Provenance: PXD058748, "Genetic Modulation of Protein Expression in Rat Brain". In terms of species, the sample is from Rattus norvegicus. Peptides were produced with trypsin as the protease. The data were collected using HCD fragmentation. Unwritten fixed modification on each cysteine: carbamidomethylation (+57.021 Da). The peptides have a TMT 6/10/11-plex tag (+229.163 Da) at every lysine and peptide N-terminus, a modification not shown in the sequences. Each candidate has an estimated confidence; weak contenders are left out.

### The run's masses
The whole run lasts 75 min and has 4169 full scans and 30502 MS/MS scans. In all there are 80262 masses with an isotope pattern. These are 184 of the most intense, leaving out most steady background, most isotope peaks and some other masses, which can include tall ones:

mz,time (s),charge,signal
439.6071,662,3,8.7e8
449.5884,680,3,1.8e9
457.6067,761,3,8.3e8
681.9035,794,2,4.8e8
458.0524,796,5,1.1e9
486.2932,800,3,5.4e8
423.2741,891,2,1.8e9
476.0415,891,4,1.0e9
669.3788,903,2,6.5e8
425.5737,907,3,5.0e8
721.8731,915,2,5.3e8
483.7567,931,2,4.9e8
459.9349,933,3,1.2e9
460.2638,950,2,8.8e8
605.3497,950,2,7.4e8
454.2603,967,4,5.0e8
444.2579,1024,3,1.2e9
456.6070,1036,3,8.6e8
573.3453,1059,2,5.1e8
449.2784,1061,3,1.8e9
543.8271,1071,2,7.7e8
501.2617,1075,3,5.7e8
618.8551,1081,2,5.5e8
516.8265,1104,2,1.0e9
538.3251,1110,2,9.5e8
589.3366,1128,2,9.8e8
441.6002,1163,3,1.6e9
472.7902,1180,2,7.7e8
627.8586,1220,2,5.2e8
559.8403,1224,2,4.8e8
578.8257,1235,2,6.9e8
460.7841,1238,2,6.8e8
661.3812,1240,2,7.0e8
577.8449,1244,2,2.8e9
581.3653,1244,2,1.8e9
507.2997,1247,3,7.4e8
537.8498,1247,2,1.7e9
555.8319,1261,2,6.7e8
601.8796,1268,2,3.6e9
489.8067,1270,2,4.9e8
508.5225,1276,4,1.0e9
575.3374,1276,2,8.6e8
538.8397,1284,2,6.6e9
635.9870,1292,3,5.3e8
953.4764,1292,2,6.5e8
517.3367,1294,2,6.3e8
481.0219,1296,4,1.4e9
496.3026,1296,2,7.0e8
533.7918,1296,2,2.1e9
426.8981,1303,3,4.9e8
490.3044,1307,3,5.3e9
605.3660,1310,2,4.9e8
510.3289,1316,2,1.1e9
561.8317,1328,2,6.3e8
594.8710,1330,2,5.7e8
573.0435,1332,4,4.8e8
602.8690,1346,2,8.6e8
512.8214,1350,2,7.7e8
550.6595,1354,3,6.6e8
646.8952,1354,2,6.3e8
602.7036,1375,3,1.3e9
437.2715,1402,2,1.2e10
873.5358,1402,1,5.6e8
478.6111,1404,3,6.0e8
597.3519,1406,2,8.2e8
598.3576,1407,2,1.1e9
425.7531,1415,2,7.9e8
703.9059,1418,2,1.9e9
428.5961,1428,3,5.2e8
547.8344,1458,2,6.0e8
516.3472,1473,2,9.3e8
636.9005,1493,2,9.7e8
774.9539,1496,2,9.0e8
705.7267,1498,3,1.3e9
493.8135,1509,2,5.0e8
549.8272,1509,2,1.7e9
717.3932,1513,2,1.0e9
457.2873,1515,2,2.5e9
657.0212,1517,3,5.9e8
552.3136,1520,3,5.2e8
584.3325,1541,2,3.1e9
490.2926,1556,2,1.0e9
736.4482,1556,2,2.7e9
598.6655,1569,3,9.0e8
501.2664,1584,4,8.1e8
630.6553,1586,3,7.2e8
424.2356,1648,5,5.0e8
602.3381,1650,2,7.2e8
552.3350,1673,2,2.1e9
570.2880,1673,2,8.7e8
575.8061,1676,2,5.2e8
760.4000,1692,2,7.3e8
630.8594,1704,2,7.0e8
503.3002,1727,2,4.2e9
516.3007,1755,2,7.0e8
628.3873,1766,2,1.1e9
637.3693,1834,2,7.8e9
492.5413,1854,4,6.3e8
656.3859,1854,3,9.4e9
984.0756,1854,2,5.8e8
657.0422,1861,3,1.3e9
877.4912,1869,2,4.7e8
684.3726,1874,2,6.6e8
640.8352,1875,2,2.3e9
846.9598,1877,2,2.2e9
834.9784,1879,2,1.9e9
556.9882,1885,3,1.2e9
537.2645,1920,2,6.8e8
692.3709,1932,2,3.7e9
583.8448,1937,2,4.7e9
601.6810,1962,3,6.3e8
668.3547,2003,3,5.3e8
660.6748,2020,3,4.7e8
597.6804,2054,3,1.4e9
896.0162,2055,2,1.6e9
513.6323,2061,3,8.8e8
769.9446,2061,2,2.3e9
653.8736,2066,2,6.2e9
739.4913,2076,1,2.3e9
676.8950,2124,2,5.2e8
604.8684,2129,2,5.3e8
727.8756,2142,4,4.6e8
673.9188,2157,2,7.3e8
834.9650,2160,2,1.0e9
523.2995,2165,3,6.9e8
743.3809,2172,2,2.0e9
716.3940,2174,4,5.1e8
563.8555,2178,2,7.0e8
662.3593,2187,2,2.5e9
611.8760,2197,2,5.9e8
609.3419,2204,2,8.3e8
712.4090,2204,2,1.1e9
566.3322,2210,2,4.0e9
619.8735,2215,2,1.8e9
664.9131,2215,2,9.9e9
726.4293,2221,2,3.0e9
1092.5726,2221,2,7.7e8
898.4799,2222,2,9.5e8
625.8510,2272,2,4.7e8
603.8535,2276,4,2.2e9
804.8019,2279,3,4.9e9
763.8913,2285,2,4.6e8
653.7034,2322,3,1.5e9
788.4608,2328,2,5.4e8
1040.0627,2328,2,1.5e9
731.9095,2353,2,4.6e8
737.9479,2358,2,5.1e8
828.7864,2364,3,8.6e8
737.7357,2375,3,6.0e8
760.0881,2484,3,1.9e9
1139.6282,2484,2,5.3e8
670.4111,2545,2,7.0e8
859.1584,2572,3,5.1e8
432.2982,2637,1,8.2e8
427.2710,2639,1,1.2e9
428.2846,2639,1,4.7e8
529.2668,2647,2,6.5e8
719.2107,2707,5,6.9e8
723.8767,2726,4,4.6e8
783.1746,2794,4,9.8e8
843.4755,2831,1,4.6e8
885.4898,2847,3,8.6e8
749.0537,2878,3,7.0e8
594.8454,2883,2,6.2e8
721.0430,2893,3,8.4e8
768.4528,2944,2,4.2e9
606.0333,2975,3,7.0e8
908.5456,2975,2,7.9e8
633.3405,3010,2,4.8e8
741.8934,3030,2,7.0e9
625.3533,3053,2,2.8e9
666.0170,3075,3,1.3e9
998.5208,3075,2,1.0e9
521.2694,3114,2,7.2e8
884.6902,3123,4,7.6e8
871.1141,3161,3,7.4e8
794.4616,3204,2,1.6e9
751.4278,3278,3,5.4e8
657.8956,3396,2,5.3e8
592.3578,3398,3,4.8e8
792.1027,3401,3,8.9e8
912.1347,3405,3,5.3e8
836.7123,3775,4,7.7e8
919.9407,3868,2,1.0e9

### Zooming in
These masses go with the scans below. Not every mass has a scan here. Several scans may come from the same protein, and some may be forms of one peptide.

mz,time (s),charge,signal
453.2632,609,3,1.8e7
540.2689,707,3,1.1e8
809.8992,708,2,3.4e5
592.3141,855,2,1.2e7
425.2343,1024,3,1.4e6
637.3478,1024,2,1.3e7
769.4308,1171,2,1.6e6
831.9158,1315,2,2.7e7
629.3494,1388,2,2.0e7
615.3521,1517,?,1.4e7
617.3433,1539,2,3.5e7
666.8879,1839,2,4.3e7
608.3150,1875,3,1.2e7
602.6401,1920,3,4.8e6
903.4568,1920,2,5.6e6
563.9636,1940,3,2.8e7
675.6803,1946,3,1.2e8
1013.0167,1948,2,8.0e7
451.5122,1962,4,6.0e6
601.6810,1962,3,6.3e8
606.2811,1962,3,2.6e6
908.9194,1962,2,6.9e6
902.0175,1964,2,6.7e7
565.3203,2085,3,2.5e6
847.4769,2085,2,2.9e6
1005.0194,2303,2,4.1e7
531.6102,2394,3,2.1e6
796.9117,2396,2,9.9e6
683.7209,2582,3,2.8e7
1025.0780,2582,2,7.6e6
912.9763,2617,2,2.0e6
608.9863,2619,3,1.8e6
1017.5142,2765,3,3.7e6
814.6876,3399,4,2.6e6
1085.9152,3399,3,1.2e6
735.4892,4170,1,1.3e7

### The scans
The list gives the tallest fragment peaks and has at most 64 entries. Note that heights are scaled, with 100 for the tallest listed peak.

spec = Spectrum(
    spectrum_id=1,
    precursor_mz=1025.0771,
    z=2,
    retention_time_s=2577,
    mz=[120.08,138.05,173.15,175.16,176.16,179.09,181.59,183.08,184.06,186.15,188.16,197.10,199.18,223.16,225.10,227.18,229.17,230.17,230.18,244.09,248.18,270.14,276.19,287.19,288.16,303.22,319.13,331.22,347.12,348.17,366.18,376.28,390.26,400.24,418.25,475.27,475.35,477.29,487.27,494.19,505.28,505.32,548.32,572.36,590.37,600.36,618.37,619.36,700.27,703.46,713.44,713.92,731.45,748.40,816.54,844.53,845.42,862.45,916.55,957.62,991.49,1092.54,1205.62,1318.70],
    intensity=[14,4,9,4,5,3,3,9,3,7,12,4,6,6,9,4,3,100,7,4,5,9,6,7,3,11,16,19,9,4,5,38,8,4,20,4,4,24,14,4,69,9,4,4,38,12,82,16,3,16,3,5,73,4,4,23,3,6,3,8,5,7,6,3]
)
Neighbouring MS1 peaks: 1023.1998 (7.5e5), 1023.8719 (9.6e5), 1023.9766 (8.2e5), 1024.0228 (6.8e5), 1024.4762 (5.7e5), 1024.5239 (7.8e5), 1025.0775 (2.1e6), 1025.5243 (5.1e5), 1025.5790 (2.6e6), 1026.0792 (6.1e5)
Assignment: TSSLLILTENENEK, high
From: Serine/threonine-protein kinase MRCK beta (Cdc42bpb, Q7TT49)
Matched peaks: {"199.18": "internal-LL-CO", "227.18": "internal-LL", "230.17": "whole tag", "244.09": "internal-EN", "270.14": "internal-SSL-H2O", "288.16": "internal-SSL", "303.22": "a1", "331.22": "b1", "376.28": "y1", "390.26": "a2", "400.24": "b2-H2O", "418.25": "b2", "477.29": "a3", "487.27": "b3-H2O", "505.28": "b3", "505.32": "y2", "590.37": "a4", "600.36": "b4-H2O", "618.37": "b4", "619.36": "y3", "703.46": "a5", "713.44": "b5-H2O", "731.45": "b5", "748.40": "y4", "816.54": "a6", "844.53": "b6", "845.42": "y5-NH3", "862.45": "y5", "957.62": "b7", "991.49": "y6", "1092.54": "y7", "1205.62": "y8", "1318.70": "y9"}

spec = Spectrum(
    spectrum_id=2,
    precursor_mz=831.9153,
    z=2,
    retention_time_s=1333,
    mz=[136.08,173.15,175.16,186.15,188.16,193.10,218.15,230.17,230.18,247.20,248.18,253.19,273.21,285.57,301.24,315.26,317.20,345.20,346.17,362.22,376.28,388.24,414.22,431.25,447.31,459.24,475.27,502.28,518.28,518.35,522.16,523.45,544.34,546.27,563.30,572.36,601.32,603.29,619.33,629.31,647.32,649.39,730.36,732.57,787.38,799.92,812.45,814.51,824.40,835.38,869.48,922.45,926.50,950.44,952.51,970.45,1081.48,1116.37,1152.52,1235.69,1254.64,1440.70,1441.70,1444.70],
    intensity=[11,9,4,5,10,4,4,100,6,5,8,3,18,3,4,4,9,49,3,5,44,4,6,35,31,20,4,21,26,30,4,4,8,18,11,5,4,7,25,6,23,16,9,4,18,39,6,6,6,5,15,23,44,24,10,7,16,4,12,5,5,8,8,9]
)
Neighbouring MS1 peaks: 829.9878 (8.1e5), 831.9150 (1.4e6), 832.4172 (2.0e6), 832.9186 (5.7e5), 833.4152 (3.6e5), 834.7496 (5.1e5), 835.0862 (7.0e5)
Assignment: DNSTM[Oxidation]GYMAAK, high
From: Heat shock protein HSP 90-alpha (Hsp90aa1, P82995)
Matched peaks: {"136.08": "Imm-Y", "230.17": "whole tag", "317.20": "a1", "345.20": "b1", "376.28": "y1", "431.25": "a2", "447.31": "y2", "459.24": "b2", "518.28": "a3", "518.35": "y3", "546.27": "b3", "619.33": "a4", "629.31": "b4-H2O", "647.32": "b4", "649.39": "y4", "730.36": "b5-CH4SO", "787.38": "b6-CH4SO", "799.92": "precursor-CH4SO(2+)", "812.45": "y5", "869.48": "y6", "950.44": "b7-CH4SO", "952.51": "y7-CH4SO", "1081.48": "b8-CH4SO", "1152.52": "b9-CH4SO", "1254.64": "y10-CH4SO"}

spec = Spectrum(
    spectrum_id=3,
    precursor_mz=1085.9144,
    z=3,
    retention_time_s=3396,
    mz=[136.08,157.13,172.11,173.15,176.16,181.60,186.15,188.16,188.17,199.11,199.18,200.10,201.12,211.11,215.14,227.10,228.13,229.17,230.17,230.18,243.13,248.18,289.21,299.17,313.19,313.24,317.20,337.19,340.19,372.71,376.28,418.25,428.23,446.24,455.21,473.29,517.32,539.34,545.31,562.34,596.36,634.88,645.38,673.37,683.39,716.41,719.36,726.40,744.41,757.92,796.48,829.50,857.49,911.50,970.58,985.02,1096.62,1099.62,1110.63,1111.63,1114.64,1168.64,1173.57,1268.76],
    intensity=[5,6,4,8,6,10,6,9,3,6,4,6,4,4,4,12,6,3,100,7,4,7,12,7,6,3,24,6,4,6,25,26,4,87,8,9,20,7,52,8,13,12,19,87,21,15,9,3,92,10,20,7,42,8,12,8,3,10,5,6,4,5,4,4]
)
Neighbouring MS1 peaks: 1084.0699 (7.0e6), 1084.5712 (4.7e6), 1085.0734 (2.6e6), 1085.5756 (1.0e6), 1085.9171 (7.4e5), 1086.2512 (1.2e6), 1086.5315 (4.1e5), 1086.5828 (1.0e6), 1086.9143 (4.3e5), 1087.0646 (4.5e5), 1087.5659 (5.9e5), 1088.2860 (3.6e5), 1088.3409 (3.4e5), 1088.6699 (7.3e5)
Assignment: SEVQAIIESTPELDMDKDLSGYK, high
From: C-Jun-amino-terminal kinase-interacting protein 4 (Spag9, A0A0G2K6E8)
Matched peaks: {"136.08": "Imm-Y", "172.11": "internal-QA-CO", "199.11": "internal-TP", "200.10": "internal-QA", "201.12": "internal-LS", "215.14": "internal-IE-CO", "227.10": "internal-PE", "228.13": "internal-VQ", "230.17": "whole tag", "243.13": "internal-IE", "289.21": "a1", "299.17": "internal-VQA", "313.19": "internal-QAI", "317.20": "b1", "340.19": "internal-PEL", "376.28": "y1", "418.25": "a2", "428.23": "b2-H2O", "446.24": "b2", "455.21": "internal-PELD", "473.29": "internal-DK", "517.32": "a3", "539.34": "y2", "545.31": "b3", "596.36": "y3", "634.88": "y7(2+)", "645.38": "a4", "673.37": "b4", "683.39": "y4", "716.41": "a5", "719.36": "internal-DMDK", "726.40": "b5-H2O", "744.41": "b5", "757.92": "y9(2+)", "796.48": "y5", "829.50": "a6", "857.49": "b6", "911.50": "y6", "970.58": "b7", "985.02": "y13(2+)", "1099.62": "b8", "1168.64": "b9-H2O", "1268.76": "y7"}

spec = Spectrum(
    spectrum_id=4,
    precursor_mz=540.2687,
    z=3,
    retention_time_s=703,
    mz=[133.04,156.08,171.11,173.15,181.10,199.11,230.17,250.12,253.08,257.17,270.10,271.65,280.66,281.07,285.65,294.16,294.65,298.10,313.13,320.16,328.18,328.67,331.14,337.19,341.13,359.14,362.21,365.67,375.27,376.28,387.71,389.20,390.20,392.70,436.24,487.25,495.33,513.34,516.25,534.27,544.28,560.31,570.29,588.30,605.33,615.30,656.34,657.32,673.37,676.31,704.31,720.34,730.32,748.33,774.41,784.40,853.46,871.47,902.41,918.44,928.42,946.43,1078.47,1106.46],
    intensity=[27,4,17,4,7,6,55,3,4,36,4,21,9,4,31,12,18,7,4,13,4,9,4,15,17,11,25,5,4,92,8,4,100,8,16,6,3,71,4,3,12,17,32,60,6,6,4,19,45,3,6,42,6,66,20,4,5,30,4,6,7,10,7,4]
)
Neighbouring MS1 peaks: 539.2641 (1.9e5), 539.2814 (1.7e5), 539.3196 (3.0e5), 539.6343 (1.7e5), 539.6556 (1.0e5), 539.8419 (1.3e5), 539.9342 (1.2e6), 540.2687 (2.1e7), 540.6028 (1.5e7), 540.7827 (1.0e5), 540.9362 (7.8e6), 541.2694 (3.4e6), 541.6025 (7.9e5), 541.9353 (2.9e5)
Assignment: CPTCPTCHK, high
From: Ig gamma-2B chain C region (Igh-1a, P20761)
Matched peaks: {"133.04": "Imm-C(cam)", "171.11": "internal-PT-CO", "181.10": "internal-PT-H2O", "199.11": "internal-PT", "230.17": "whole tag", "257.17": "y2(2+)", "270.10": "internal-CH-CO", "298.10": "internal-CH", "328.67": "y3-NH3(2+)", "337.19": "y3(2+)", "341.13": "internal-PTC-H2O", "359.14": "internal-PTC", "362.21": "a1", "376.28": "y1", "387.71": "y4(2+)", "390.20": "b1", "436.24": "y5(2+)", "487.25": "b2", "495.33": "y2-H2O", "513.34": "y2", "516.25": "y6(2+)", "534.27": "precursor-H2O(3+)", "560.31": "a3", "570.29": "b3-H2O", "588.30": "b3", "615.30": "y8(2+)", "656.34": "y3-NH3", "673.37": "y3", "720.34": "a4", "730.32": "b4-H2O", "748.33": "b4", "774.41": "y4", "853.46": "y5-H2O", "871.47": "y5", "918.44": "a6", "928.42": "b6-H2O", "946.43": "b6", "1078.47": "a7", "1106.46": "b7"}

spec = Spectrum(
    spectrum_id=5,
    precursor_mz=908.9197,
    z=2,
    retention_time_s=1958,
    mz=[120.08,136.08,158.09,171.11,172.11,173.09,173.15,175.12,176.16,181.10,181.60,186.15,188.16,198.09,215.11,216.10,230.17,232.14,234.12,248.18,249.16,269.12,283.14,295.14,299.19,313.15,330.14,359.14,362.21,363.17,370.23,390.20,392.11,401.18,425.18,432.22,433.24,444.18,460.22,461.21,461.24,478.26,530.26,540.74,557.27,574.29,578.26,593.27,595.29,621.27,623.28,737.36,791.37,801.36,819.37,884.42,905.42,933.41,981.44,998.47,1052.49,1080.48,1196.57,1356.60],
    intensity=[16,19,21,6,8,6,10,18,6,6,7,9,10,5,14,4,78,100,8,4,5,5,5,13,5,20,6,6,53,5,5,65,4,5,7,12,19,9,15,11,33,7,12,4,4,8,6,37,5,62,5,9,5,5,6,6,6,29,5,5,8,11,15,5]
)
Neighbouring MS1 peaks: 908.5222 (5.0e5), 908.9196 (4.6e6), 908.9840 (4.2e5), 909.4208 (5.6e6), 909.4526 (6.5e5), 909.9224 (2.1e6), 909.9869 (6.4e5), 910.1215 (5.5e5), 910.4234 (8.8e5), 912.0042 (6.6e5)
Assignment: CACPTNFYLGGDGR, high
From: Prolow-density lipoprotein receptor-related protein 1 (Lrp1, G3V928)
Matched peaks: {"120.08": "Imm-F", "136.08": "Imm-Y", "158.09": "y1-NH3", "171.11": "internal-LG", "175.12": "y1", "198.09": "internal-TN-H2O", "215.11": "y2-NH3", "216.10": "internal-TN", "230.17": "whole tag", "232.14": "y2", "295.14": "internal-PTN-H2O", "313.15": "internal-PTN", "330.14": "y3-NH3", "359.14": "internal-CPT", "362.21": "a1", "363.17": "internal-TNF", "390.20": "b1", "425.18": "internal-NFY", "433.24": "a2", "444.18": "y5-NH3", "460.22": "internal-PTNF", "461.21": "y5", "461.24": "b2", "557.27": "y6-NH3", "574.29": "y6", "593.27": "a3", "621.27": "b3", "623.28": "internal-PTNFY", "737.36": "y7", "791.37": "a5", "801.36": "b5-H2O", "819.37": "b5", "884.42": "y8", "905.42": "a6", "933.41": "b6", "981.44": "y9-NH3", "998.47": "y9", "1052.49": "a7", "1080.48": "b7", "1196.57": "y11", "1356.60": "y12"}

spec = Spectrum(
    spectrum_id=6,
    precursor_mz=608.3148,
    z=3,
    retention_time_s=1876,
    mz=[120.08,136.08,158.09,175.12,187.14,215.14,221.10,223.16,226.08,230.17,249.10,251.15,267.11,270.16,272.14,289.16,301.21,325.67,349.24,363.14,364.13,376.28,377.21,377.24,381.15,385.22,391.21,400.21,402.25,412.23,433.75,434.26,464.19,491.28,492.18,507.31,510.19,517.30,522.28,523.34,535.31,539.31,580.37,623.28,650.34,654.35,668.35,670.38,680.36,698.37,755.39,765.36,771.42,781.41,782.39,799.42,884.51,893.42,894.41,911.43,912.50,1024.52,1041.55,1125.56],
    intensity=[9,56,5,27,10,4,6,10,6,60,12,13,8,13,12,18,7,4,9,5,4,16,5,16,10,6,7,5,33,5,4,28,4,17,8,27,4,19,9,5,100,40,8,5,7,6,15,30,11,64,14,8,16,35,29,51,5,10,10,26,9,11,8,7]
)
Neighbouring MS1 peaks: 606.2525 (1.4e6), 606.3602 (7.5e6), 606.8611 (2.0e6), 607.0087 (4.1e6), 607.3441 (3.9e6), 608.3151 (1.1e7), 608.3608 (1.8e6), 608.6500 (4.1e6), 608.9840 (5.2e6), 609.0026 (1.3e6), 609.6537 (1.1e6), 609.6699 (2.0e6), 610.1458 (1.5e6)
Assignment: FGTYTLENEHLNR, high
From: Vesicle transport through interaction with t-SNAREs homolog 1B (Vti1b, P58200)
Matched peaks: {"120.08": "Imm-F", "136.08": "Imm-Y", "158.09": "y1-NH3", "175.12": "y1", "187.14": "internal-TL-CO", "215.14": "internal-TL", "223.16": "internal-HL-CO", "230.17": "whole tag", "249.10": "internal-EH-H2O", "251.15": "internal-HL", "267.11": "internal-EH", "270.16": "y4(2+)", "272.14": "y2-NH3", "289.16": "y2", "325.67": "y5-H2O(2+)", "349.24": "a1", "363.14": "internal-NEH-H2O", "377.24": "b1", "381.15": "internal-NEH", "385.22": "y3-NH3", "402.25": "y3", "434.26": "b2", "507.31": "a3", "510.19": "internal-ENEH", "517.30": "b3-H2O", "522.28": "y4-NH3", "535.31": "b3", "539.31": "y4", "650.34": "y5-H2O", "668.35": "y5", "670.38": "a4", "680.36": "b4-H2O", "698.37": "b4", "765.36": "y6-NH3", "771.42": "a5", "781.41": "b5-H2O", "782.39": "y6", "799.42": "b5", "884.51": "a6", "893.42": "y7-H2O", "894.41": "y7-NH3", "911.43": "y7", "912.50": "b6", "1024.52": "y8", "1041.55": "b7", "1125.56": "y9"}

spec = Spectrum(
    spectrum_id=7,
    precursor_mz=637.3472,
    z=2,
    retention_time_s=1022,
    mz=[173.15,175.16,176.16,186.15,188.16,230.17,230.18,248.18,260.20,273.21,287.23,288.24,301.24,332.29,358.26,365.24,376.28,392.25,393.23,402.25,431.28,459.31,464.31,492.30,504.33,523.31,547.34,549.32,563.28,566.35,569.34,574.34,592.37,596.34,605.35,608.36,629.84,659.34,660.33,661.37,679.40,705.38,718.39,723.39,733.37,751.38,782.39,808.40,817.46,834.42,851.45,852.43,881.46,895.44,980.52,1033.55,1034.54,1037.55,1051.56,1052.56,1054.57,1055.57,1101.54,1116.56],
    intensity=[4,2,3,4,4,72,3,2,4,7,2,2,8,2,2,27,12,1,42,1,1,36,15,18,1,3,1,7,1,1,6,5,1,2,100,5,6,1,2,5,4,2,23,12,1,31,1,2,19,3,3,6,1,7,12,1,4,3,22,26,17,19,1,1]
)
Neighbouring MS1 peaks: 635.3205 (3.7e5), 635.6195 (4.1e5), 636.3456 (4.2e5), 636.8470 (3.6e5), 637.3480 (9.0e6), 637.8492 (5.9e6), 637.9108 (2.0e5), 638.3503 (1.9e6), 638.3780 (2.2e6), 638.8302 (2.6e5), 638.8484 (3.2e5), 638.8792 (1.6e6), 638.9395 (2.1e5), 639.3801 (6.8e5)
Assignment: YVGSDM[Oxidation]K, high
From: Prolow-density lipoprotein receptor-related protein 1 (Lrp1, G3V928)
Matched peaks: {"230.17": "whole tag", "358.26": "y1-H2O", "365.24": "a1", "376.28": "y1", "393.23": "b1", "459.31": "y2-CH4SO", "464.31": "a2", "492.30": "b2", "523.31": "y2", "549.32": "b3", "574.34": "y3-CH4SO", "605.35": "precursor-CH4SO(2+)", "661.37": "y4-CH4SO", "718.39": "y5-CH4SO", "723.39": "a5", "733.37": "b5-H2O", "751.38": "b5", "782.39": "y5", "817.46": "y6-CH4SO", "834.42": "b6-CH4SO", "881.46": "y6"}

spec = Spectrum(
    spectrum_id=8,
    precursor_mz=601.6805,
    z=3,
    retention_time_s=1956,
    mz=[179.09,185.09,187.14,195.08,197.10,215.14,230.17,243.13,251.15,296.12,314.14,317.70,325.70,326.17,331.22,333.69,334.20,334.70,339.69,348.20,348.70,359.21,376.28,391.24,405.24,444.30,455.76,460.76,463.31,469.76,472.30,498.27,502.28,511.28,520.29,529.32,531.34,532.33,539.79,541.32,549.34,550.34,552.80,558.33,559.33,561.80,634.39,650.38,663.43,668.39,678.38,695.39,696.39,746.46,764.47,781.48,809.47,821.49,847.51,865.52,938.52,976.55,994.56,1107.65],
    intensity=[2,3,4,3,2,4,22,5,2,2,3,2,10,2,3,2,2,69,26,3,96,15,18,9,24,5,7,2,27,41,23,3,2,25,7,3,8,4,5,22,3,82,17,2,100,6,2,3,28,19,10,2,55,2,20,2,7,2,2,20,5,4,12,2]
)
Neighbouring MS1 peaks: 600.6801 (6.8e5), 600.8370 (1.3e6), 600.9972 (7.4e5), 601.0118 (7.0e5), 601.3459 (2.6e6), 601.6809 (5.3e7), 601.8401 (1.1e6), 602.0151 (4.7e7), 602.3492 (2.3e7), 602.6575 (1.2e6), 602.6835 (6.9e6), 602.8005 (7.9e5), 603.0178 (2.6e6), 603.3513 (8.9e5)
Assignment: ELSHLETTISSK, high
From: Tyrosine-protein phosphatase non-receptor type substrate 1 (Sirpa, P97710)
Matched peaks: {"187.14": "internal-TI-CO", "215.14": "internal-TI", "230.17": "whole tag", "243.13": "internal-LE", "251.15": "internal-HL", "331.22": "a1", "339.69": "b4-H2O(2+)", "348.70": "b4(2+)", "359.21": "b1", "376.28": "y1", "405.24": "b5(2+)", "444.30": "a2", "460.76": "b6-H2O(2+)", "463.31": "y2", "469.76": "b6(2+)", "472.30": "b2", "511.28": "b7-H2O(2+)", "520.29": "b7(2+)", "531.34": "a3", "532.33": "y3-H2O", "541.32": "b3-H2O", "550.34": "y3", "559.33": "b3", "561.80": "b8-H2O(2+)", "663.43": "y4", "668.39": "a4", "678.38": "b4-H2O", "696.39": "b4", "746.46": "y5-H2O", "764.47": "y5", "781.48": "a5", "809.47": "b5", "847.51": "y6-H2O", "865.52": "y6", "938.52": "b6", "976.55": "y7-H2O", "994.56": "y7", "1107.65": "y8"}

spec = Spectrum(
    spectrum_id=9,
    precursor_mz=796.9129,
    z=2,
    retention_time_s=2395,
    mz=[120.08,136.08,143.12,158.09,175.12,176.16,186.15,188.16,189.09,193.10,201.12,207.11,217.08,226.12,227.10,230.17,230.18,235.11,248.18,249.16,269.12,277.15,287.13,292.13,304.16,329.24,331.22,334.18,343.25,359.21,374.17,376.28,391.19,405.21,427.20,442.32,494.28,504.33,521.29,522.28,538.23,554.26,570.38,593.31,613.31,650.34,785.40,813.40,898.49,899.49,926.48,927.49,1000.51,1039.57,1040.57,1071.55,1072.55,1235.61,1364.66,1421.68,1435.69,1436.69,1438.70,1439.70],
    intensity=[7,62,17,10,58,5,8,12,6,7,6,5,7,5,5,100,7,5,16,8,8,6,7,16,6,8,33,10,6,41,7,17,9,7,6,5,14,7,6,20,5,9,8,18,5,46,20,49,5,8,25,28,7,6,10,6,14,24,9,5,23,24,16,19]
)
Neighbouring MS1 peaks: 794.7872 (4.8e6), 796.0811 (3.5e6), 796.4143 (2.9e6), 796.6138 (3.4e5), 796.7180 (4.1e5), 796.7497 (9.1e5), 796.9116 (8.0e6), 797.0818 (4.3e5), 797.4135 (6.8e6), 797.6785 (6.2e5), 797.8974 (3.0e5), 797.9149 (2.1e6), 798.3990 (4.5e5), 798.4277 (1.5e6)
Assignment: EYAGYLLYSER, high
From: Prolow-density lipoprotein receptor-related protein 1 (Lrp1, G3V928)
Matched peaks: {"136.08": "Imm-Y", "158.09": "y1-NH3", "175.12": "y1", "189.09": "internal-SE-CO", "207.11": "internal-YA-CO", "217.08": "internal-SE", "230.17": "whole tag", "235.11": "internal-YA", "249.16": "internal-YL-CO", "277.15": "internal-YL", "287.13": "y2-NH3", "292.13": "internal-YAG", "304.16": "y2", "331.22": "a1", "334.18": "y5(2+)", "359.21": "b1", "374.17": "y3-NH3", "391.19": "y3", "405.21": "internal-AGYL", "494.28": "a2", "522.28": "b2", "554.26": "y4", "593.31": "b3", "650.34": "b4", "785.40": "a5", "813.40": "b5", "898.49": "a6", "926.48": "b6", "927.49": "b6 M+1", "1000.51": "y8", "1039.57": "b7", "1071.55": "y9"}

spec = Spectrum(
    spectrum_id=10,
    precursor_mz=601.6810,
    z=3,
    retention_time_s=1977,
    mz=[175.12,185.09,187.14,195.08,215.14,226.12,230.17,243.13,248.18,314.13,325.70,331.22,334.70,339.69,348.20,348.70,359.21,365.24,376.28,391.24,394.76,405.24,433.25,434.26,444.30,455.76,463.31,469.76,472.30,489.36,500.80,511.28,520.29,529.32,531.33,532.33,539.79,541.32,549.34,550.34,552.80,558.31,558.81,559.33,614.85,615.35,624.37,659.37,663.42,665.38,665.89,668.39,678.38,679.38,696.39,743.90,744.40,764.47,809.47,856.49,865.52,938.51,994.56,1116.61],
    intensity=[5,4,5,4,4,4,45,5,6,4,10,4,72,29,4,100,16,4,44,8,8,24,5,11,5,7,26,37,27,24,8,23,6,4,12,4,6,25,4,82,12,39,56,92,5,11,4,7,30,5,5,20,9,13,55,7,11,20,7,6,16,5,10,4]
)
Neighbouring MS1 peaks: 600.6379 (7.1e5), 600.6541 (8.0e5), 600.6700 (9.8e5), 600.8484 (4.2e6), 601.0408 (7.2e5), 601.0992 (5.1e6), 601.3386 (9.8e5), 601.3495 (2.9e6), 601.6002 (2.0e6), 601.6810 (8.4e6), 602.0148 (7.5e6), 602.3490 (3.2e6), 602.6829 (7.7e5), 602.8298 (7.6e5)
Same precursor as scan 8 and at about the same time. The peaks in common include scan 8's b7(2+), y1, y2, y3, y4, y5, y6 and y7.
Assignment: ELSHLETTISSK, high
From: Tyrosine-protein phosphatase non-receptor type substrate 1 (Sirpa, P97710)
Matched peaks: {"187.14": "internal-TI-CO", "215.14": "internal-TI", "230.17": "whole tag", "243.13": "internal-LE", "331.22": "a1", "339.69": "b4-H2O(2+)", "348.70": "b4(2+)", "359.21": "b1", "376.28": "y1", "405.24": "b5(2+)", "444.30": "a2", "463.31": "y2", "469.76": "b6(2+)", "472.30": "b2", "511.28": "b7-H2O(2+)", "520.29": "b7(2+)", "531.33": "a3", "532.33": "y3-H2O", "541.32": "b3-H2O", "550.34": "y3", "559.33": "b3", "663.42": "y4", "668.39": "a4", "678.38": "b4-H2O", "696.39": "b4", "764.47": "y5", "809.47": "b5", "865.52": "y6", "938.51": "b6", "994.56": "y7"}

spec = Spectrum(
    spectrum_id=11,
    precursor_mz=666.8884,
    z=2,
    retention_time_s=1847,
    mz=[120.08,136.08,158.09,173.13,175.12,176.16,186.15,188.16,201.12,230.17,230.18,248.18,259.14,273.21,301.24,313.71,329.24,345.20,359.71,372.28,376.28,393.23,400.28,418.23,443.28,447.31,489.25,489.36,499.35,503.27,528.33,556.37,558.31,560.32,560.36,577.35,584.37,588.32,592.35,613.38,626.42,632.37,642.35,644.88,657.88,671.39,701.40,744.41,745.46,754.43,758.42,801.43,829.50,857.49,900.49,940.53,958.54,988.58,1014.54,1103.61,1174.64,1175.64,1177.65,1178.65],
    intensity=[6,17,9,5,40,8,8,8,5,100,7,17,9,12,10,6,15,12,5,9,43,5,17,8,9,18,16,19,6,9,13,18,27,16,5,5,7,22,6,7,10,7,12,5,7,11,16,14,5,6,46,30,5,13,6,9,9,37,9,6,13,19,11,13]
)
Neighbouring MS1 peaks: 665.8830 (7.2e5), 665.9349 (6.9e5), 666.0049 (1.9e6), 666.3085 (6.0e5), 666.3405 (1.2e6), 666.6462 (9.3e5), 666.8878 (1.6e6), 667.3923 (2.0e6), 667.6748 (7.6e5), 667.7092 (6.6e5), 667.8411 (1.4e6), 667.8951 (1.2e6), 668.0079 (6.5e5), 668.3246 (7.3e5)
Assignment: DGSVLGVTVTR, high
From: Disco-interacting protein 2 homolog C (Dip2c, D3ZZB0)
Matched peaks: {"158.09": "y1-NH3", "175.12": "y1", "230.17": "whole tag", "259.14": "y2-NH3", "345.20": "b1", "489.25": "b3", "560.32": "a4", "588.32": "b4", "632.37": "y6", "657.88": "precursor-H2O(2+)", "701.40": "b5", "745.46": "y7", "758.42": "b6", "829.50": "a7", "857.49": "b7", "940.53": "b8-H2O", "958.54": "b8", "988.58": "y10"}

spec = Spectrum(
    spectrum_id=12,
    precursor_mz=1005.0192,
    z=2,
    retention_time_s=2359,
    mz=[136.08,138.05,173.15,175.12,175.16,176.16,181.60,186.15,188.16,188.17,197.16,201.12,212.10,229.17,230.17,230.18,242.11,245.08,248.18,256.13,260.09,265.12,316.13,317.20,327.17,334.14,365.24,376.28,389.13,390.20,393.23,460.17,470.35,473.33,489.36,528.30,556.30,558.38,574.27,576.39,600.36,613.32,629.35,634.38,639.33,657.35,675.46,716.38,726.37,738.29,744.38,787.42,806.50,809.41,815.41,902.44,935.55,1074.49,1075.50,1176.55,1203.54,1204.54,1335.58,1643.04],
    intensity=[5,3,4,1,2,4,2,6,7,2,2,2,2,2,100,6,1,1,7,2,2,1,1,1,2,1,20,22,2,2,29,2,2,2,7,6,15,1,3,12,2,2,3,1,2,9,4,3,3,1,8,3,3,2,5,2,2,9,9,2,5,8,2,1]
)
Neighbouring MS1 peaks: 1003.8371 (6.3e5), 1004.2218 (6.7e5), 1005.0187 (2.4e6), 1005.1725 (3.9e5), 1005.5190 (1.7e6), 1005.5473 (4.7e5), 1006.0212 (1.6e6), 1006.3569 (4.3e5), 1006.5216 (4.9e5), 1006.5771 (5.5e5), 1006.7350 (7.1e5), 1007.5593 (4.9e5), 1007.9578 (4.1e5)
Assignment: YYTSASGDEMVSLK, high
From: Heat shock protein HSP 90-alpha (Hsp90aa1, P82995)
Matched peaks: {"136.08": "Imm-Y", "201.12": "internal-SL", "230.17": "whole tag", "245.08": "internal-DE", "260.09": "internal-SGD", "265.12": "internal-YT", "365.24": "a1", "376.28": "y1", "389.13": "internal-SGDE", "393.23": "b1", "489.36": "y2", "528.30": "a2", "556.30": "b2", "558.38": "y3-H2O", "576.39": "y3", "629.35": "a3", "639.33": "b3-H2O", "657.35": "b3", "675.46": "y4", "716.38": "a4", "726.37": "b4-H2O", "744.38": "b4", "787.42": "a5", "806.50": "y5", "815.41": "b5", "902.44": "b6", "935.55": "y6", "1074.49": "b8", "1075.50": "b8 M+1", "1203.54": "b9"}

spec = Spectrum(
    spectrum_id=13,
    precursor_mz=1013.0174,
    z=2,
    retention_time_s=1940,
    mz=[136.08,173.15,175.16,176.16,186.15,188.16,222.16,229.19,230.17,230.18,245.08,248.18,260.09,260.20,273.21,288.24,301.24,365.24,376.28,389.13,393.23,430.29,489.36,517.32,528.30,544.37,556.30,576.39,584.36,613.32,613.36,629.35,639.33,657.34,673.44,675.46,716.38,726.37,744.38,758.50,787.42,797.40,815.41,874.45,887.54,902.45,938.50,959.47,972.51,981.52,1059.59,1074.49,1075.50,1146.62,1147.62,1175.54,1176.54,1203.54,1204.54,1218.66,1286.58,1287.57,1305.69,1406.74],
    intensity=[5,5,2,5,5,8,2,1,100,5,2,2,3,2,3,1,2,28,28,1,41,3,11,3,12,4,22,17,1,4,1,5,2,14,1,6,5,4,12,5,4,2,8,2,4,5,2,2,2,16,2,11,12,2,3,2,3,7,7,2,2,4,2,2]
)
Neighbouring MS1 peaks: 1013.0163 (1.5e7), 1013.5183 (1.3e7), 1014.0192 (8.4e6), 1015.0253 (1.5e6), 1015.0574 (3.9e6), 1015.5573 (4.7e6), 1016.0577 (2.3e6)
Relative to scan 12, the neutral mass is about 16.00 Da heavier. The peaks in common include that scan's b5, b6, b8, b9, y1, y2, y3 and y4.
Assignment: YYTSASGDEM[Oxidation]VSLK, high
From: Heat shock protein HSP 90-alpha (Hsp90aa1, P82995)
Matched peaks: {"136.08": "Imm-Y", "230.17": "whole tag", "245.08": "internal-DE", "260.09": "internal-SGD", "365.24": "a1", "376.28": "y1", "389.13": "internal-SGDE", "393.23": "b1", "489.36": "y2", "528.30": "a2", "556.30": "b2", "576.39": "y3", "629.35": "a3", "639.33": "b3-H2O", "657.34": "b3", "675.46": "y4", "716.38": "a4", "726.37": "b4-H2O", "744.38": "b4", "758.50": "y5-CH4SO", "787.42": "a5", "797.40": "b5-H2O", "815.41": "b5", "874.45": "a6", "887.54": "y6-CH4SO", "902.45": "b6", "959.47": "b7", "1059.59": "y8-CH4SO", "1074.49": "b8", "1075.50": "b8 M+1", "1146.62": "y9-CH4SO", "1147.62": "y9-CH4SO M+1", "1175.54": "a9", "1203.54": "b9", "1204.54": "b9 M+1", "1286.58": "b10-CH4SO"}

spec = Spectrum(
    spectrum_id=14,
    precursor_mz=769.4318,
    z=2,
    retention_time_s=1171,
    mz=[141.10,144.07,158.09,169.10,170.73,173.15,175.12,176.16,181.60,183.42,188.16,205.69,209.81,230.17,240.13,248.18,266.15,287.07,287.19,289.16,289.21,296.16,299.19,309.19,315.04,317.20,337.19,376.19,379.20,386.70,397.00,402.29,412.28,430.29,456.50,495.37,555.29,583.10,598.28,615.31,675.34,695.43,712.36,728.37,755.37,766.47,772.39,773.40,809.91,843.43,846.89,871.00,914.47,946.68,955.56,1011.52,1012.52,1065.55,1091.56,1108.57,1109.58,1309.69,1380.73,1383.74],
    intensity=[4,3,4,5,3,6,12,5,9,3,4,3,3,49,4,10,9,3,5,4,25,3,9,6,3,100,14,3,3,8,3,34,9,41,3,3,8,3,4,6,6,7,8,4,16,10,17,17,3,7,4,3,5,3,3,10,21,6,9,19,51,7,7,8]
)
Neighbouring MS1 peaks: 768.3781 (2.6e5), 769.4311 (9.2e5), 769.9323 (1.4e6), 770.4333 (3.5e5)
Assignment: SLPPAAPPTTSNR, high
From: Prolow-density lipoprotein receptor-related protein 1 (Lrp1, G3V928)
Matched peaks: {"141.10": "internal-PA-CO", "158.09": "y1-NH3", "169.10": "internal-PA", "175.12": "y1", "230.17": "whole tag", "240.13": "internal-PAA", "266.15": "internal-PPA", "289.16": "y2", "289.21": "a1", "296.16": "internal-PPT", "317.20": "b1", "337.19": "internal-PPAA", "376.19": "y3", "386.70": "y7(2+)", "402.29": "a2", "412.28": "b2-H2O", "430.29": "b2", "598.28": "internal-PPTTSN", "675.34": "y6", "695.43": "b5", "755.37": "y7-NH3", "766.47": "b6", "772.39": "y7", "773.40": "y7 M+1", "843.43": "y8", "914.47": "y9", "1011.52": "y10", "1108.57": "y11"}

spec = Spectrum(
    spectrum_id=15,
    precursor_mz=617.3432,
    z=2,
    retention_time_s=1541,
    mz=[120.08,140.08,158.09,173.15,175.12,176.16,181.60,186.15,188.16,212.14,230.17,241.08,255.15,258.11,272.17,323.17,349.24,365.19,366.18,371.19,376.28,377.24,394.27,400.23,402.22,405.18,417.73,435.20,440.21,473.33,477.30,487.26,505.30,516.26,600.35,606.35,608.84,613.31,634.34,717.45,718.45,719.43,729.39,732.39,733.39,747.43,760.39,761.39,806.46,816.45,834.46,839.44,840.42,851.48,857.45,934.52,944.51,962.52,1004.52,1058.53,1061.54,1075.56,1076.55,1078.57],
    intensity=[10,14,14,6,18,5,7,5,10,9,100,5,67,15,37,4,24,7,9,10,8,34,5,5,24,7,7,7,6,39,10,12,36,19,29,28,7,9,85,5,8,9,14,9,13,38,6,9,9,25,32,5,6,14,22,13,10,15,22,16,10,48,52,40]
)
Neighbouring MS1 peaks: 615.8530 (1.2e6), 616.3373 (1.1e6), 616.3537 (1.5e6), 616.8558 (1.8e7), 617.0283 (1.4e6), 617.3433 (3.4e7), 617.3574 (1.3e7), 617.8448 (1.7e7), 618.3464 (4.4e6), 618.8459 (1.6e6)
Assignment: FQELSQPR, high
From: C-Jun-amino-terminal kinase-interacting protein 4 (Spag9, A0A0G2K6E8)
Matched peaks: {"120.08": "Imm-F", "158.09": "y1-NH3", "175.12": "y1", "230.17": "whole tag", "255.15": "y2-NH3", "258.11": "internal-QE", "272.17": "y2", "349.24": "a1", "371.19": "internal-QEL", "377.24": "b1", "400.23": "y3", "477.30": "a2", "487.26": "y4", "505.30": "b2", "600.35": "y5", "606.35": "a3", "634.34": "b3", "719.43": "a4", "729.39": "y6", "747.43": "b4", "806.46": "a5", "816.45": "b5-H2O", "834.46": "b5", "839.44": "y7-H2O", "840.42": "y7-NH3", "857.45": "y7", "934.52": "a6", "944.51": "b6-H2O", "962.52": "b6"}
Further peaks fit a co-eluting peptide: GDNPFPK (2+, m/z 616.86): y1 376.28, b2 402.22, y2 473.33, b3 516.26, b4 613.31, y4 717.45, b5 760.39

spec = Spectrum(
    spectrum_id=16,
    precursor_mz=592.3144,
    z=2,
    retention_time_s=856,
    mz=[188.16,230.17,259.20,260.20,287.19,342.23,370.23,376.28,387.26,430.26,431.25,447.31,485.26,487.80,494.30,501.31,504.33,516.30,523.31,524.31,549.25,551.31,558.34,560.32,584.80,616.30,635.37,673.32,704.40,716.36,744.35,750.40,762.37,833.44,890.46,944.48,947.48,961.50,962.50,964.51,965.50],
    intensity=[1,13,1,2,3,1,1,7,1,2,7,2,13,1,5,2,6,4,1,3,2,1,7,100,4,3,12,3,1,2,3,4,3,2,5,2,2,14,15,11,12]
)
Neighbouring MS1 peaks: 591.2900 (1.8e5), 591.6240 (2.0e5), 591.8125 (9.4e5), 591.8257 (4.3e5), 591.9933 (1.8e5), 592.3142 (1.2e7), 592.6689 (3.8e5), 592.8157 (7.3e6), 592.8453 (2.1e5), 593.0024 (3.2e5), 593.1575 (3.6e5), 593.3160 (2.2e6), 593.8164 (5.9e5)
Assignment: GM[Oxidation]DMGAK, fairly high
From: Prolow-density lipoprotein receptor-related protein 1 (Lrp1, G3V928)
Matched peaks: {"230.17": "whole tag", "259.20": "a1", "287.19": "b1", "370.23": "b2-CH4SO", "376.28": "y1", "447.31": "y2", "485.26": "b3-CH4SO", "504.33": "y3", "549.25": "b3", "560.32": "precursor-CH4SO(2+)", "616.30": "b4-CH4SO", "635.37": "y4", "673.32": "b5-CH4SO", "744.35": "b6-CH4SO", "750.40": "y5", "833.44": "y6-CH4SO"}

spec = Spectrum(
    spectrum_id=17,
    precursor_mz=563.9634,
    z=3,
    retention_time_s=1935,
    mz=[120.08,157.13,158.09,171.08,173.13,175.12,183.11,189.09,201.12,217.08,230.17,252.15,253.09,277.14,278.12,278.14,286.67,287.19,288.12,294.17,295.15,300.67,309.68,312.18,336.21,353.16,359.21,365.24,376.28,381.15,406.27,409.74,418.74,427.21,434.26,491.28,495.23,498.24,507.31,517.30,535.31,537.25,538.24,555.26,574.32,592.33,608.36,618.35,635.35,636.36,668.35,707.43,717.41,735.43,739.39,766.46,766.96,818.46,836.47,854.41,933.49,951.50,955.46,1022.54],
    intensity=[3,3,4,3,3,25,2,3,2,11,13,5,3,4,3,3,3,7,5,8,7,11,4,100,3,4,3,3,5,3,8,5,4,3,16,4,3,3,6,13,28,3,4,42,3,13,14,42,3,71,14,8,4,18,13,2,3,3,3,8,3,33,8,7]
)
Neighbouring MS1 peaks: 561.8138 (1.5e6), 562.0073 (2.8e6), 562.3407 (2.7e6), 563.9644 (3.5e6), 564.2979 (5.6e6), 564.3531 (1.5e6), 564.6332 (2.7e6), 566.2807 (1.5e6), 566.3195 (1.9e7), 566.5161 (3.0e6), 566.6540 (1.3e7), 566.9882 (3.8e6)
Assignment: GFTTVTDAIGADHR, high
From: Dihydroorotate dehydrogenase (quinone), mitochondrial (Dhodh, Q63707)
Matched peaks: {"120.08": "Imm-F", "158.09": "y1-NH3", "173.13": "internal-TV-CO", "175.12": "y1", "183.11": "internal-TV-H2O", "189.09": "internal-TD-CO", "201.12": "internal-TV", "217.08": "internal-TD", "230.17": "whole tag", "253.09": "internal-DH", "278.14": "y5(2+)", "287.19": "b1", "288.12": "internal-TDA", "294.17": "y2-H2O", "295.15": "y2-NH3", "312.18": "y2", "381.15": "internal-GADH", "406.27": "a2", "427.21": "y3", "434.26": "b2", "498.24": "y4", "507.31": "a3", "517.30": "b3-H2O", "535.31": "b3", "537.25": "y5-H2O", "538.24": "y5-NH3", "555.26": "y5", "608.36": "a4", "618.35": "b4-H2O", "636.36": "b4", "668.35": "y6", "707.43": "a5", "717.41": "b5-H2O", "735.43": "b5", "739.39": "y7", "818.46": "b6-H2O", "836.47": "b6", "854.41": "y8", "933.49": "b7-H2O", "951.50": "b7", "955.46": "y9", "1022.54": "b8"}

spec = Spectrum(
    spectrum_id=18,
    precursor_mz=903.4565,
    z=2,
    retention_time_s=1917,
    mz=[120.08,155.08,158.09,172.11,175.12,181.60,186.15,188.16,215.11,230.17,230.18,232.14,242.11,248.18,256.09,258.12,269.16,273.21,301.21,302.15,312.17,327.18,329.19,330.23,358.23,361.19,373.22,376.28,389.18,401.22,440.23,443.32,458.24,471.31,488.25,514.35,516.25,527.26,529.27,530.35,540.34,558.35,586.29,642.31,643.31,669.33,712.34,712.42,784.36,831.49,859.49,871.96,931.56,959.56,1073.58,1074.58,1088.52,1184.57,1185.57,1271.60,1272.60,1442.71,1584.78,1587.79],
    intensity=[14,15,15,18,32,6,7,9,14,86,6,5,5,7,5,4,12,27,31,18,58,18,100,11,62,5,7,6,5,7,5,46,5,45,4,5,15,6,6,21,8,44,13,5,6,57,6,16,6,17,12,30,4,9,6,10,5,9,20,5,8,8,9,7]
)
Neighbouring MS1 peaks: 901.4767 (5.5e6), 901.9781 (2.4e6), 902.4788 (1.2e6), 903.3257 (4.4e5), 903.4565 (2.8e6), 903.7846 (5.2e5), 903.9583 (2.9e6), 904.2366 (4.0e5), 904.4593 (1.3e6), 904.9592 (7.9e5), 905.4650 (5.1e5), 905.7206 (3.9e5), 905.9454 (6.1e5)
Assignment: AGLSPGFVDM[Oxidation]GAEPGR, high
From: 1-acylglycerol-3-phosphate O-acyltransferase 7 (Lysophosphatidic acid acyltransferase, eta) (Predicted) (Lpcat4, A6HP43)
Matched peaks: {"120.08": "Imm-F", "155.08": "internal-PG", "158.09": "y1-NH3", "175.12": "y1", "215.11": "y2-NH3", "230.17": "whole tag", "232.14": "y2", "242.11": "internal-SPG", "273.21": "a1", "301.21": "b1", "302.15": "internal-PGF", "312.17": "y3-NH3", "329.19": "y3", "330.23": "a2", "358.23": "b2", "389.18": "internal-SPGF", "401.22": "internal-PGFV", "440.23": "y4-H2O", "443.32": "a3", "458.24": "y4", "471.31": "b3", "516.25": "internal-PGFVD", "529.27": "y5", "530.35": "a4", "540.34": "b4-H2O", "558.35": "b4", "586.29": "y6", "669.33": "y7-CH4SO", "712.42": "b6", "784.36": "y8-CH4SO", "831.49": "a7", "859.49": "b7", "1073.58": "b9", "1184.57": "y12-CH4SO", "1271.60": "y13-CH4SO", "1272.60": "y13-CH4SO M+1"}

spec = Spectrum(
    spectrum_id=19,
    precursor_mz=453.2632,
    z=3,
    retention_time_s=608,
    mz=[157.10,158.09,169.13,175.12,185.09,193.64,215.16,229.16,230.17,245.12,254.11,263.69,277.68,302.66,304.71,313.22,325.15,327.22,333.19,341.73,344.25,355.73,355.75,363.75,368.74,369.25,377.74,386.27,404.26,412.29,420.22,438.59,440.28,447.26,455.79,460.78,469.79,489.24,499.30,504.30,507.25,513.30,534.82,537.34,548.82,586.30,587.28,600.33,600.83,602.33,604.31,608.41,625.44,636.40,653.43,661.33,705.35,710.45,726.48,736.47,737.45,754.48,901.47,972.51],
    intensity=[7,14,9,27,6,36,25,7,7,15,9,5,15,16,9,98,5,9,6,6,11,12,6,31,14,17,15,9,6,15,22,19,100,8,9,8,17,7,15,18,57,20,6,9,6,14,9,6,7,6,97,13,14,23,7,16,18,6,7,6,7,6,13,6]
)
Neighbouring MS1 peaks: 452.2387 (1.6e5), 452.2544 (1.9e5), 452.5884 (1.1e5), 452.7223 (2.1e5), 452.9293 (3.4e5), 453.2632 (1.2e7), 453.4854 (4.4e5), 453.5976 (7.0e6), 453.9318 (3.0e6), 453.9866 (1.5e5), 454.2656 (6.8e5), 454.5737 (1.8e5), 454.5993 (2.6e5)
Assignment: RAPVTPSSASR, high
From: Disco-interacting protein 2 homolog C (Dip2c, D3ZZB0)
Matched peaks: {"157.10": "internal-PS-CO", "158.09": "y1-NH3", "175.12": "y1", "185.09": "internal-PS", "193.64": "b1(2+)", "229.16": "b2(2+)", "230.17": "whole tag", "245.12": "y2-NH3", "277.68": "b3(2+)", "302.66": "y6(2+)", "327.22": "b4(2+)", "333.19": "y3", "368.74": "b5-H2O(2+)", "377.74": "b5(2+)", "386.27": "b1", "420.22": "y4", "440.28": "b2-NH3", "447.26": "precursor-H2O(3+)", "460.78": "b7-H2O(2+)", "469.79": "b7(2+)", "489.24": "y5-H2O", "504.30": "b8-H2O(2+)", "507.25": "y5", "513.30": "b8(2+)", "537.34": "b3-NH3", "548.82": "b9(2+)", "586.30": "y6-H2O", "587.28": "y6-NH3", "604.31": "y6", "625.44": "a4", "636.40": "b4-NH3", "653.43": "b4", "705.35": "y7", "726.48": "a5", "736.47": "b5-H2O", "737.45": "b5-NH3", "754.48": "b5", "901.47": "y9", "972.51": "y10"}

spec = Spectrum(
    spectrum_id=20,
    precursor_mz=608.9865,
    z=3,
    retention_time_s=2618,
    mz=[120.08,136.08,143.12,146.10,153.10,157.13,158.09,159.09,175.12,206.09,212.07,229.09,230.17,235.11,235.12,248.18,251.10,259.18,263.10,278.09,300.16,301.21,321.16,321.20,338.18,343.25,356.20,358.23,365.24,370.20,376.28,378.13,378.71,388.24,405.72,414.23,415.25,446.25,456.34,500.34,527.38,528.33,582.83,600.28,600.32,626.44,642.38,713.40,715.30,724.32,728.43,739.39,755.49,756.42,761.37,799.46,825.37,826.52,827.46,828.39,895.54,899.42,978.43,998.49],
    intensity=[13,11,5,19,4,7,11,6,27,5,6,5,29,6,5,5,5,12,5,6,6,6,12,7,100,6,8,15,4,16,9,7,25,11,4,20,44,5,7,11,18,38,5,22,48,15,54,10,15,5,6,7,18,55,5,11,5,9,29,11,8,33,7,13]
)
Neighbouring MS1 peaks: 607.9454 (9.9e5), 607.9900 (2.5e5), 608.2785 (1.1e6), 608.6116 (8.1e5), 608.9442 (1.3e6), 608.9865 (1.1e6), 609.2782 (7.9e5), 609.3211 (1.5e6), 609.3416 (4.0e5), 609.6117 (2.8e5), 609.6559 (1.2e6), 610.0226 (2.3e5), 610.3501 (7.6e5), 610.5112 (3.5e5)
Assignment: QGLNNAVALDFDYR, high
From: Prolow-density lipoprotein receptor-related protein 1 (Lrp1, G3V928)
Matched peaks: {"120.08": "Imm-F", "136.08": "Imm-Y", "158.09": "y1-NH3", "175.12": "y1", "229.09": "internal-NN", "230.17": "whole tag", "235.11": "internal-DF-CO", "263.10": "internal-DF", "300.16": "internal-ALD", "321.16": "y2-NH3", "338.18": "y2", "358.23": "b1", "378.13": "internal-DFD", "415.25": "b2", "500.34": "a3", "528.33": "b3", "600.28": "y4", "642.38": "b4", "715.30": "y5", "728.43": "a5", "739.39": "b5-NH3", "756.42": "b5", "799.46": "a6", "827.46": "b6", "828.39": "y6", "899.42": "y7", "998.49": "y8"}

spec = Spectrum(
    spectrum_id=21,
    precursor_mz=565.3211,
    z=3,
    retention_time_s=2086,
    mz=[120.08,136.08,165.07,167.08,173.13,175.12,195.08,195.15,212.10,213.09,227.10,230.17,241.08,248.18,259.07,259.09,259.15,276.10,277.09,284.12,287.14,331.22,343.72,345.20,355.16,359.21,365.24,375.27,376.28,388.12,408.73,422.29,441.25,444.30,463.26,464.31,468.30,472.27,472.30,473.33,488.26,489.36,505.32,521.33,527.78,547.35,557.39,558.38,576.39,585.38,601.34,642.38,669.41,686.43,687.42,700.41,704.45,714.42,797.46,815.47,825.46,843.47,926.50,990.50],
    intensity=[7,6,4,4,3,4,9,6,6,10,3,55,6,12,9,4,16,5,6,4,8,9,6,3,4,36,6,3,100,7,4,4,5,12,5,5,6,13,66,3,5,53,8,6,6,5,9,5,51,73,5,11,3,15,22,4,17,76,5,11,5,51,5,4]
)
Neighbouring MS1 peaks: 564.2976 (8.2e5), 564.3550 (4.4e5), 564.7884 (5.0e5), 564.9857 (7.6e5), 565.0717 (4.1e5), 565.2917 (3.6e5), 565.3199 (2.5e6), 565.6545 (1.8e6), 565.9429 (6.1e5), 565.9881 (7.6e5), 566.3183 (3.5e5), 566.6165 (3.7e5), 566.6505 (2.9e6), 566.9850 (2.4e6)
Assignment: ELLEEM[Oxidation]QSLK, high
From: Serine/threonine-protein kinase MRCK beta (Cdc42bpb, Q7TT49)
Matched peaks: {"230.17": "whole tag", "241.08": "internal-EE-H2O", "259.07": "internal-EM[Oxidation]-H2O", "259.09": "internal-EE", "276.10": "internal-M[Oxidation]Q", "277.09": "internal-EM[Oxidation]", "331.22": "a1", "343.72": "y4-H2O(2+)", "359.21": "b1", "376.28": "y1", "444.30": "a2", "472.30": "b2", "489.36": "y2", "557.39": "a3", "558.38": "y3-H2O", "576.39": "y3", "585.38": "b3", "686.43": "a4", "687.42": "y4-NH3", "704.45": "y4", "714.42": "b4", "815.47": "a5", "825.46": "b5-H2O", "843.47": "b5", "926.50": "b6-CH4SO", "990.50": "b6"}

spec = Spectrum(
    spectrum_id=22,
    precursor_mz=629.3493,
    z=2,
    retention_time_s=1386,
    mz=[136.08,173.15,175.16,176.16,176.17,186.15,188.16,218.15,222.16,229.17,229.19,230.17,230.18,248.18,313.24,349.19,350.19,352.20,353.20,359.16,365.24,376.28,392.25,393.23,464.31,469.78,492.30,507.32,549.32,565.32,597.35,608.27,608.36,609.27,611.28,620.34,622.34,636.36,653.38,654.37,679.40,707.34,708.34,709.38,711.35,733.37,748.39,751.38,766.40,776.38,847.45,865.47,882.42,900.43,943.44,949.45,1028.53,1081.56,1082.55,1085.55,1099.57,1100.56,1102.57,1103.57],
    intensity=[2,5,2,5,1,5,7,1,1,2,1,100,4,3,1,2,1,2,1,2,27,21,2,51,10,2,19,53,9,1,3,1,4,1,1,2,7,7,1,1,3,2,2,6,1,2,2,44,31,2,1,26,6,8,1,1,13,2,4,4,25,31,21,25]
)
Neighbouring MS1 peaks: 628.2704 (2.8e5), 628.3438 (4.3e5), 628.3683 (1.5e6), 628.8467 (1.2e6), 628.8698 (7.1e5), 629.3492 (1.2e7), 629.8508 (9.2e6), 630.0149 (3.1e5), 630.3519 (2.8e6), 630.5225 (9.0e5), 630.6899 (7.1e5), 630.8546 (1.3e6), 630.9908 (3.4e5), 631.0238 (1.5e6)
Relative to scan 7, this peptide measures about 16.00 Da lighter. The peaks in common include that scan's b1, b2, b3, b5 and y1. Moved by the same mass: that scan's y2 to 507.32, y5 to 766.40, y6 to 865.47.
Assignment: YVGSDMK, high
From: Prolow-density lipoprotein receptor-related protein 1 (Lrp1, G3V928)
Matched peaks: {"136.08": "Imm-Y", "230.17": "whole tag", "359.16": "internal-VGSD", "365.24": "a1", "376.28": "y1", "393.23": "b1", "464.31": "a2", "492.30": "b2", "507.32": "y2", "549.32": "b3", "608.36": "a4", "620.34": "precursor-H2O(2+)", "622.34": "y3", "636.36": "b4", "709.38": "y4", "733.37": "b5-H2O", "748.39": "y5-H2O", "751.38": "b5", "766.40": "y5", "847.45": "y6-H2O", "865.47": "y6", "882.42": "b6"}

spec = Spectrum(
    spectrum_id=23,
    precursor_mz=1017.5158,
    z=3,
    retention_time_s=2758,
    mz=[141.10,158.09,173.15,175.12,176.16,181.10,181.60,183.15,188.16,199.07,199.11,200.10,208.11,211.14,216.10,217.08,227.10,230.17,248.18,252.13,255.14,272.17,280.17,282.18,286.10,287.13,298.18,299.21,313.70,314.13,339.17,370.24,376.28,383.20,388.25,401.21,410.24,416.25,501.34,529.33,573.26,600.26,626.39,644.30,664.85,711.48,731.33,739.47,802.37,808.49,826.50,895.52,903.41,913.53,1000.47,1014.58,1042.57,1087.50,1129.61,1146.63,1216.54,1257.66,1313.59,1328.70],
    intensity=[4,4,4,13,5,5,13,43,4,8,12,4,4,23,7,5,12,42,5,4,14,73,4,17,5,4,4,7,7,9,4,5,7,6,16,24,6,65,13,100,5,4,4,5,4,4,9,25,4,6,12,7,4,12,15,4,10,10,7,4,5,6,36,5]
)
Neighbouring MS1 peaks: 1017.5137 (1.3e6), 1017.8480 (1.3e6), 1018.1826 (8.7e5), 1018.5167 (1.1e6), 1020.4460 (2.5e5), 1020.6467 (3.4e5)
Assignment: WIPLSSESQAPLAQPESPTASAGDEPR, high
From: ubiquitinyl hydrolase 1 (Otud7b, A0A0G2K5N0)
Matched peaks: {"158.09": "y1-NH3", "175.12": "y1", "181.10": "internal-PT-H2O", "183.15": "internal-IP-CO", "199.07": "internal-SE-H2O", "199.11": "internal-PT", "200.10": "internal-QA", "211.14": "internal-IP", "216.10": "internal-SQ", "217.08": "internal-SE", "227.10": "internal-PE", "230.17": "whole tag", "255.14": "y2-NH3", "272.17": "y2", "280.17": "internal-PLS-H2O", "282.18": "internal-APL", "287.13": "y5(2+)", "298.18": "internal-PLS", "314.13": "internal-PES", "383.20": "y3-H2O", "388.25": "a1", "401.21": "y3", "410.24": "internal-QAPL", "416.25": "b1", "501.34": "a2", "529.33": "b2", "573.26": "y5", "600.26": "y12-NH3(2+)", "626.39": "b3", "644.30": "y6", "711.48": "a4", "731.33": "y7", "739.47": "b4", "802.37": "y8", "808.49": "b5-H2O", "826.50": "b5", "895.52": "b6-H2O", "903.41": "y9", "913.53": "b6", "1000.47": "y10", "1014.58": "a7", "1042.57": "b7", "1087.50": "y11", "1129.61": "b8", "1216.54": "y12", "1257.66": "b9", "1313.59": "y13", "1328.70": "b10"}

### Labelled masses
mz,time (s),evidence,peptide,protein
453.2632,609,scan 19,RAPVTPSSASR,Dip2c
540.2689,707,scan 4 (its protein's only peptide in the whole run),CPTCPTCHK,Igh-1a (rests on one peptide)
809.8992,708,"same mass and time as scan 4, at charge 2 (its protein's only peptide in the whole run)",CPTCPTCHK,Igh-1a (rests on one peptide)
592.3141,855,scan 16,GM[Oxidation]DMGAK,Lrp1
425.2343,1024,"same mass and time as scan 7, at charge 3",YVGSDM[Oxidation]K,Lrp1
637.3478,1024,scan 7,YVGSDM[Oxidation]K,Lrp1
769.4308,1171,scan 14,SLPPAAPPTTSNR,Lrp1
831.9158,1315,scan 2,DNSTM[Oxidation]GYMAAK,Hsp90aa1
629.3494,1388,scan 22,YVGSDMK,Lrp1
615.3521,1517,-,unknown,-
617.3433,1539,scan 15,FQELSQPR,Spag9
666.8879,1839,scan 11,DGSVLGVTVTR,Dip2c
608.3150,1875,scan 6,FGTYTLENEHLNR,Vti1b
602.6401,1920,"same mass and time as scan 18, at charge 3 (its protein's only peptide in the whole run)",AGLSPGFVDM[Oxidation]GAEPGR,Lpcat4 (rests on one peptide)
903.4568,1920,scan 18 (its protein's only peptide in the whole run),AGLSPGFVDM[Oxidation]GAEPGR,Lpcat4 (rests on one peptide)
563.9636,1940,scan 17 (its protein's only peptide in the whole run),GFTTVTDAIGADHR,Dhodh (rests on one peptide)
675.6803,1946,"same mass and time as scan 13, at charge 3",YYTSASGDEM[Oxidation]VSLK,Hsp90aa1
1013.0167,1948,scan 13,YYTSASGDEM[Oxidation]VSLK,Hsp90aa1
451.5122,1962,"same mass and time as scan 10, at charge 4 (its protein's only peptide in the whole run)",ELSHLETTISSK,Sirpa (rests on one peptide)
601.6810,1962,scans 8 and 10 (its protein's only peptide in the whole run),ELSHLETTISSK,Sirpa (rests on one peptide)
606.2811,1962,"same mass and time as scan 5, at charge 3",CACPTNFYLGGDGR,Lrp1
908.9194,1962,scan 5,CACPTNFYLGGDGR,Lrp1
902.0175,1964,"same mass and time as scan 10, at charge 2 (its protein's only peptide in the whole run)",ELSHLETTISSK,Sirpa (rests on one peptide)
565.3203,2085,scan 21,ELLEEM[Oxidation]QSLK,Cdc42bpb
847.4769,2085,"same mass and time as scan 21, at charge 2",ELLEEM[Oxidation]QSLK,Cdc42bpb
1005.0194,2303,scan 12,YYTSASGDEMVSLK,Hsp90aa1
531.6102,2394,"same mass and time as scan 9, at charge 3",EYAGYLLYSER,Lrp1
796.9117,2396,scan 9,EYAGYLLYSER,Lrp1
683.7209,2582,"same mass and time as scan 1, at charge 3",TSSLLILTENENEK,Cdc42bpb
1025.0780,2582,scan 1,TSSLLILTENENEK,Cdc42bpb
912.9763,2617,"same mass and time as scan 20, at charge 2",QGLNNAVALDFDYR,Lrp1
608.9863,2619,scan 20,QGLNNAVALDFDYR,Lrp1
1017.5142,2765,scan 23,WIPLSSESQAPLAQPESPTASAGDEPR,Otud7b
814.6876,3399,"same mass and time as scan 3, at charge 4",SEVQAIIESTPELDMDKDLSGYK,Spag9
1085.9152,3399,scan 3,SEVQAIIESTPELDMDKDLSGYK,Spag9
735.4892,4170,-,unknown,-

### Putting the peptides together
- Scans 1 and 21: 2 peptides of Serine/threonine-protein kinase MRCK beta (Cdc42bpb, Q7TT49). These scans cover residues 920-929 and 1190-1203 of its 1713 residues.
- Scans 2, 12 and 13: 2 peptides of Heat shock protein HSP 90-alpha (Hsp90aa1, P82995). These scans cover residues 466-479 and 622-632 of its 733 residues.
- Scans 3 and 15: 2 peptides of C-Jun-amino-terminal kinase-interacting protein 4 (Spag9, A0A0G2K6E8). These scans cover residues 234-241 and 339-361 of its 1352 residues.
- Scans 5, 7, 9, 14, 16, 20 and 22: 6 peptides of Prolow-density lipoprotein receptor-related protein 1 (Lrp1, G3V928). These scans cover residues 541-547, 2197-2207, 2449-2455, 3055-3068, 3316-3329 and 3929-3941 of its 4545 residues.
- Scans 11 and 19: 2 peptides of Disco-interacting protein 2 homolog C (Dip2c, D3ZZB0). These scans cover residues 119-129 and 560-570 of its 1616 residues.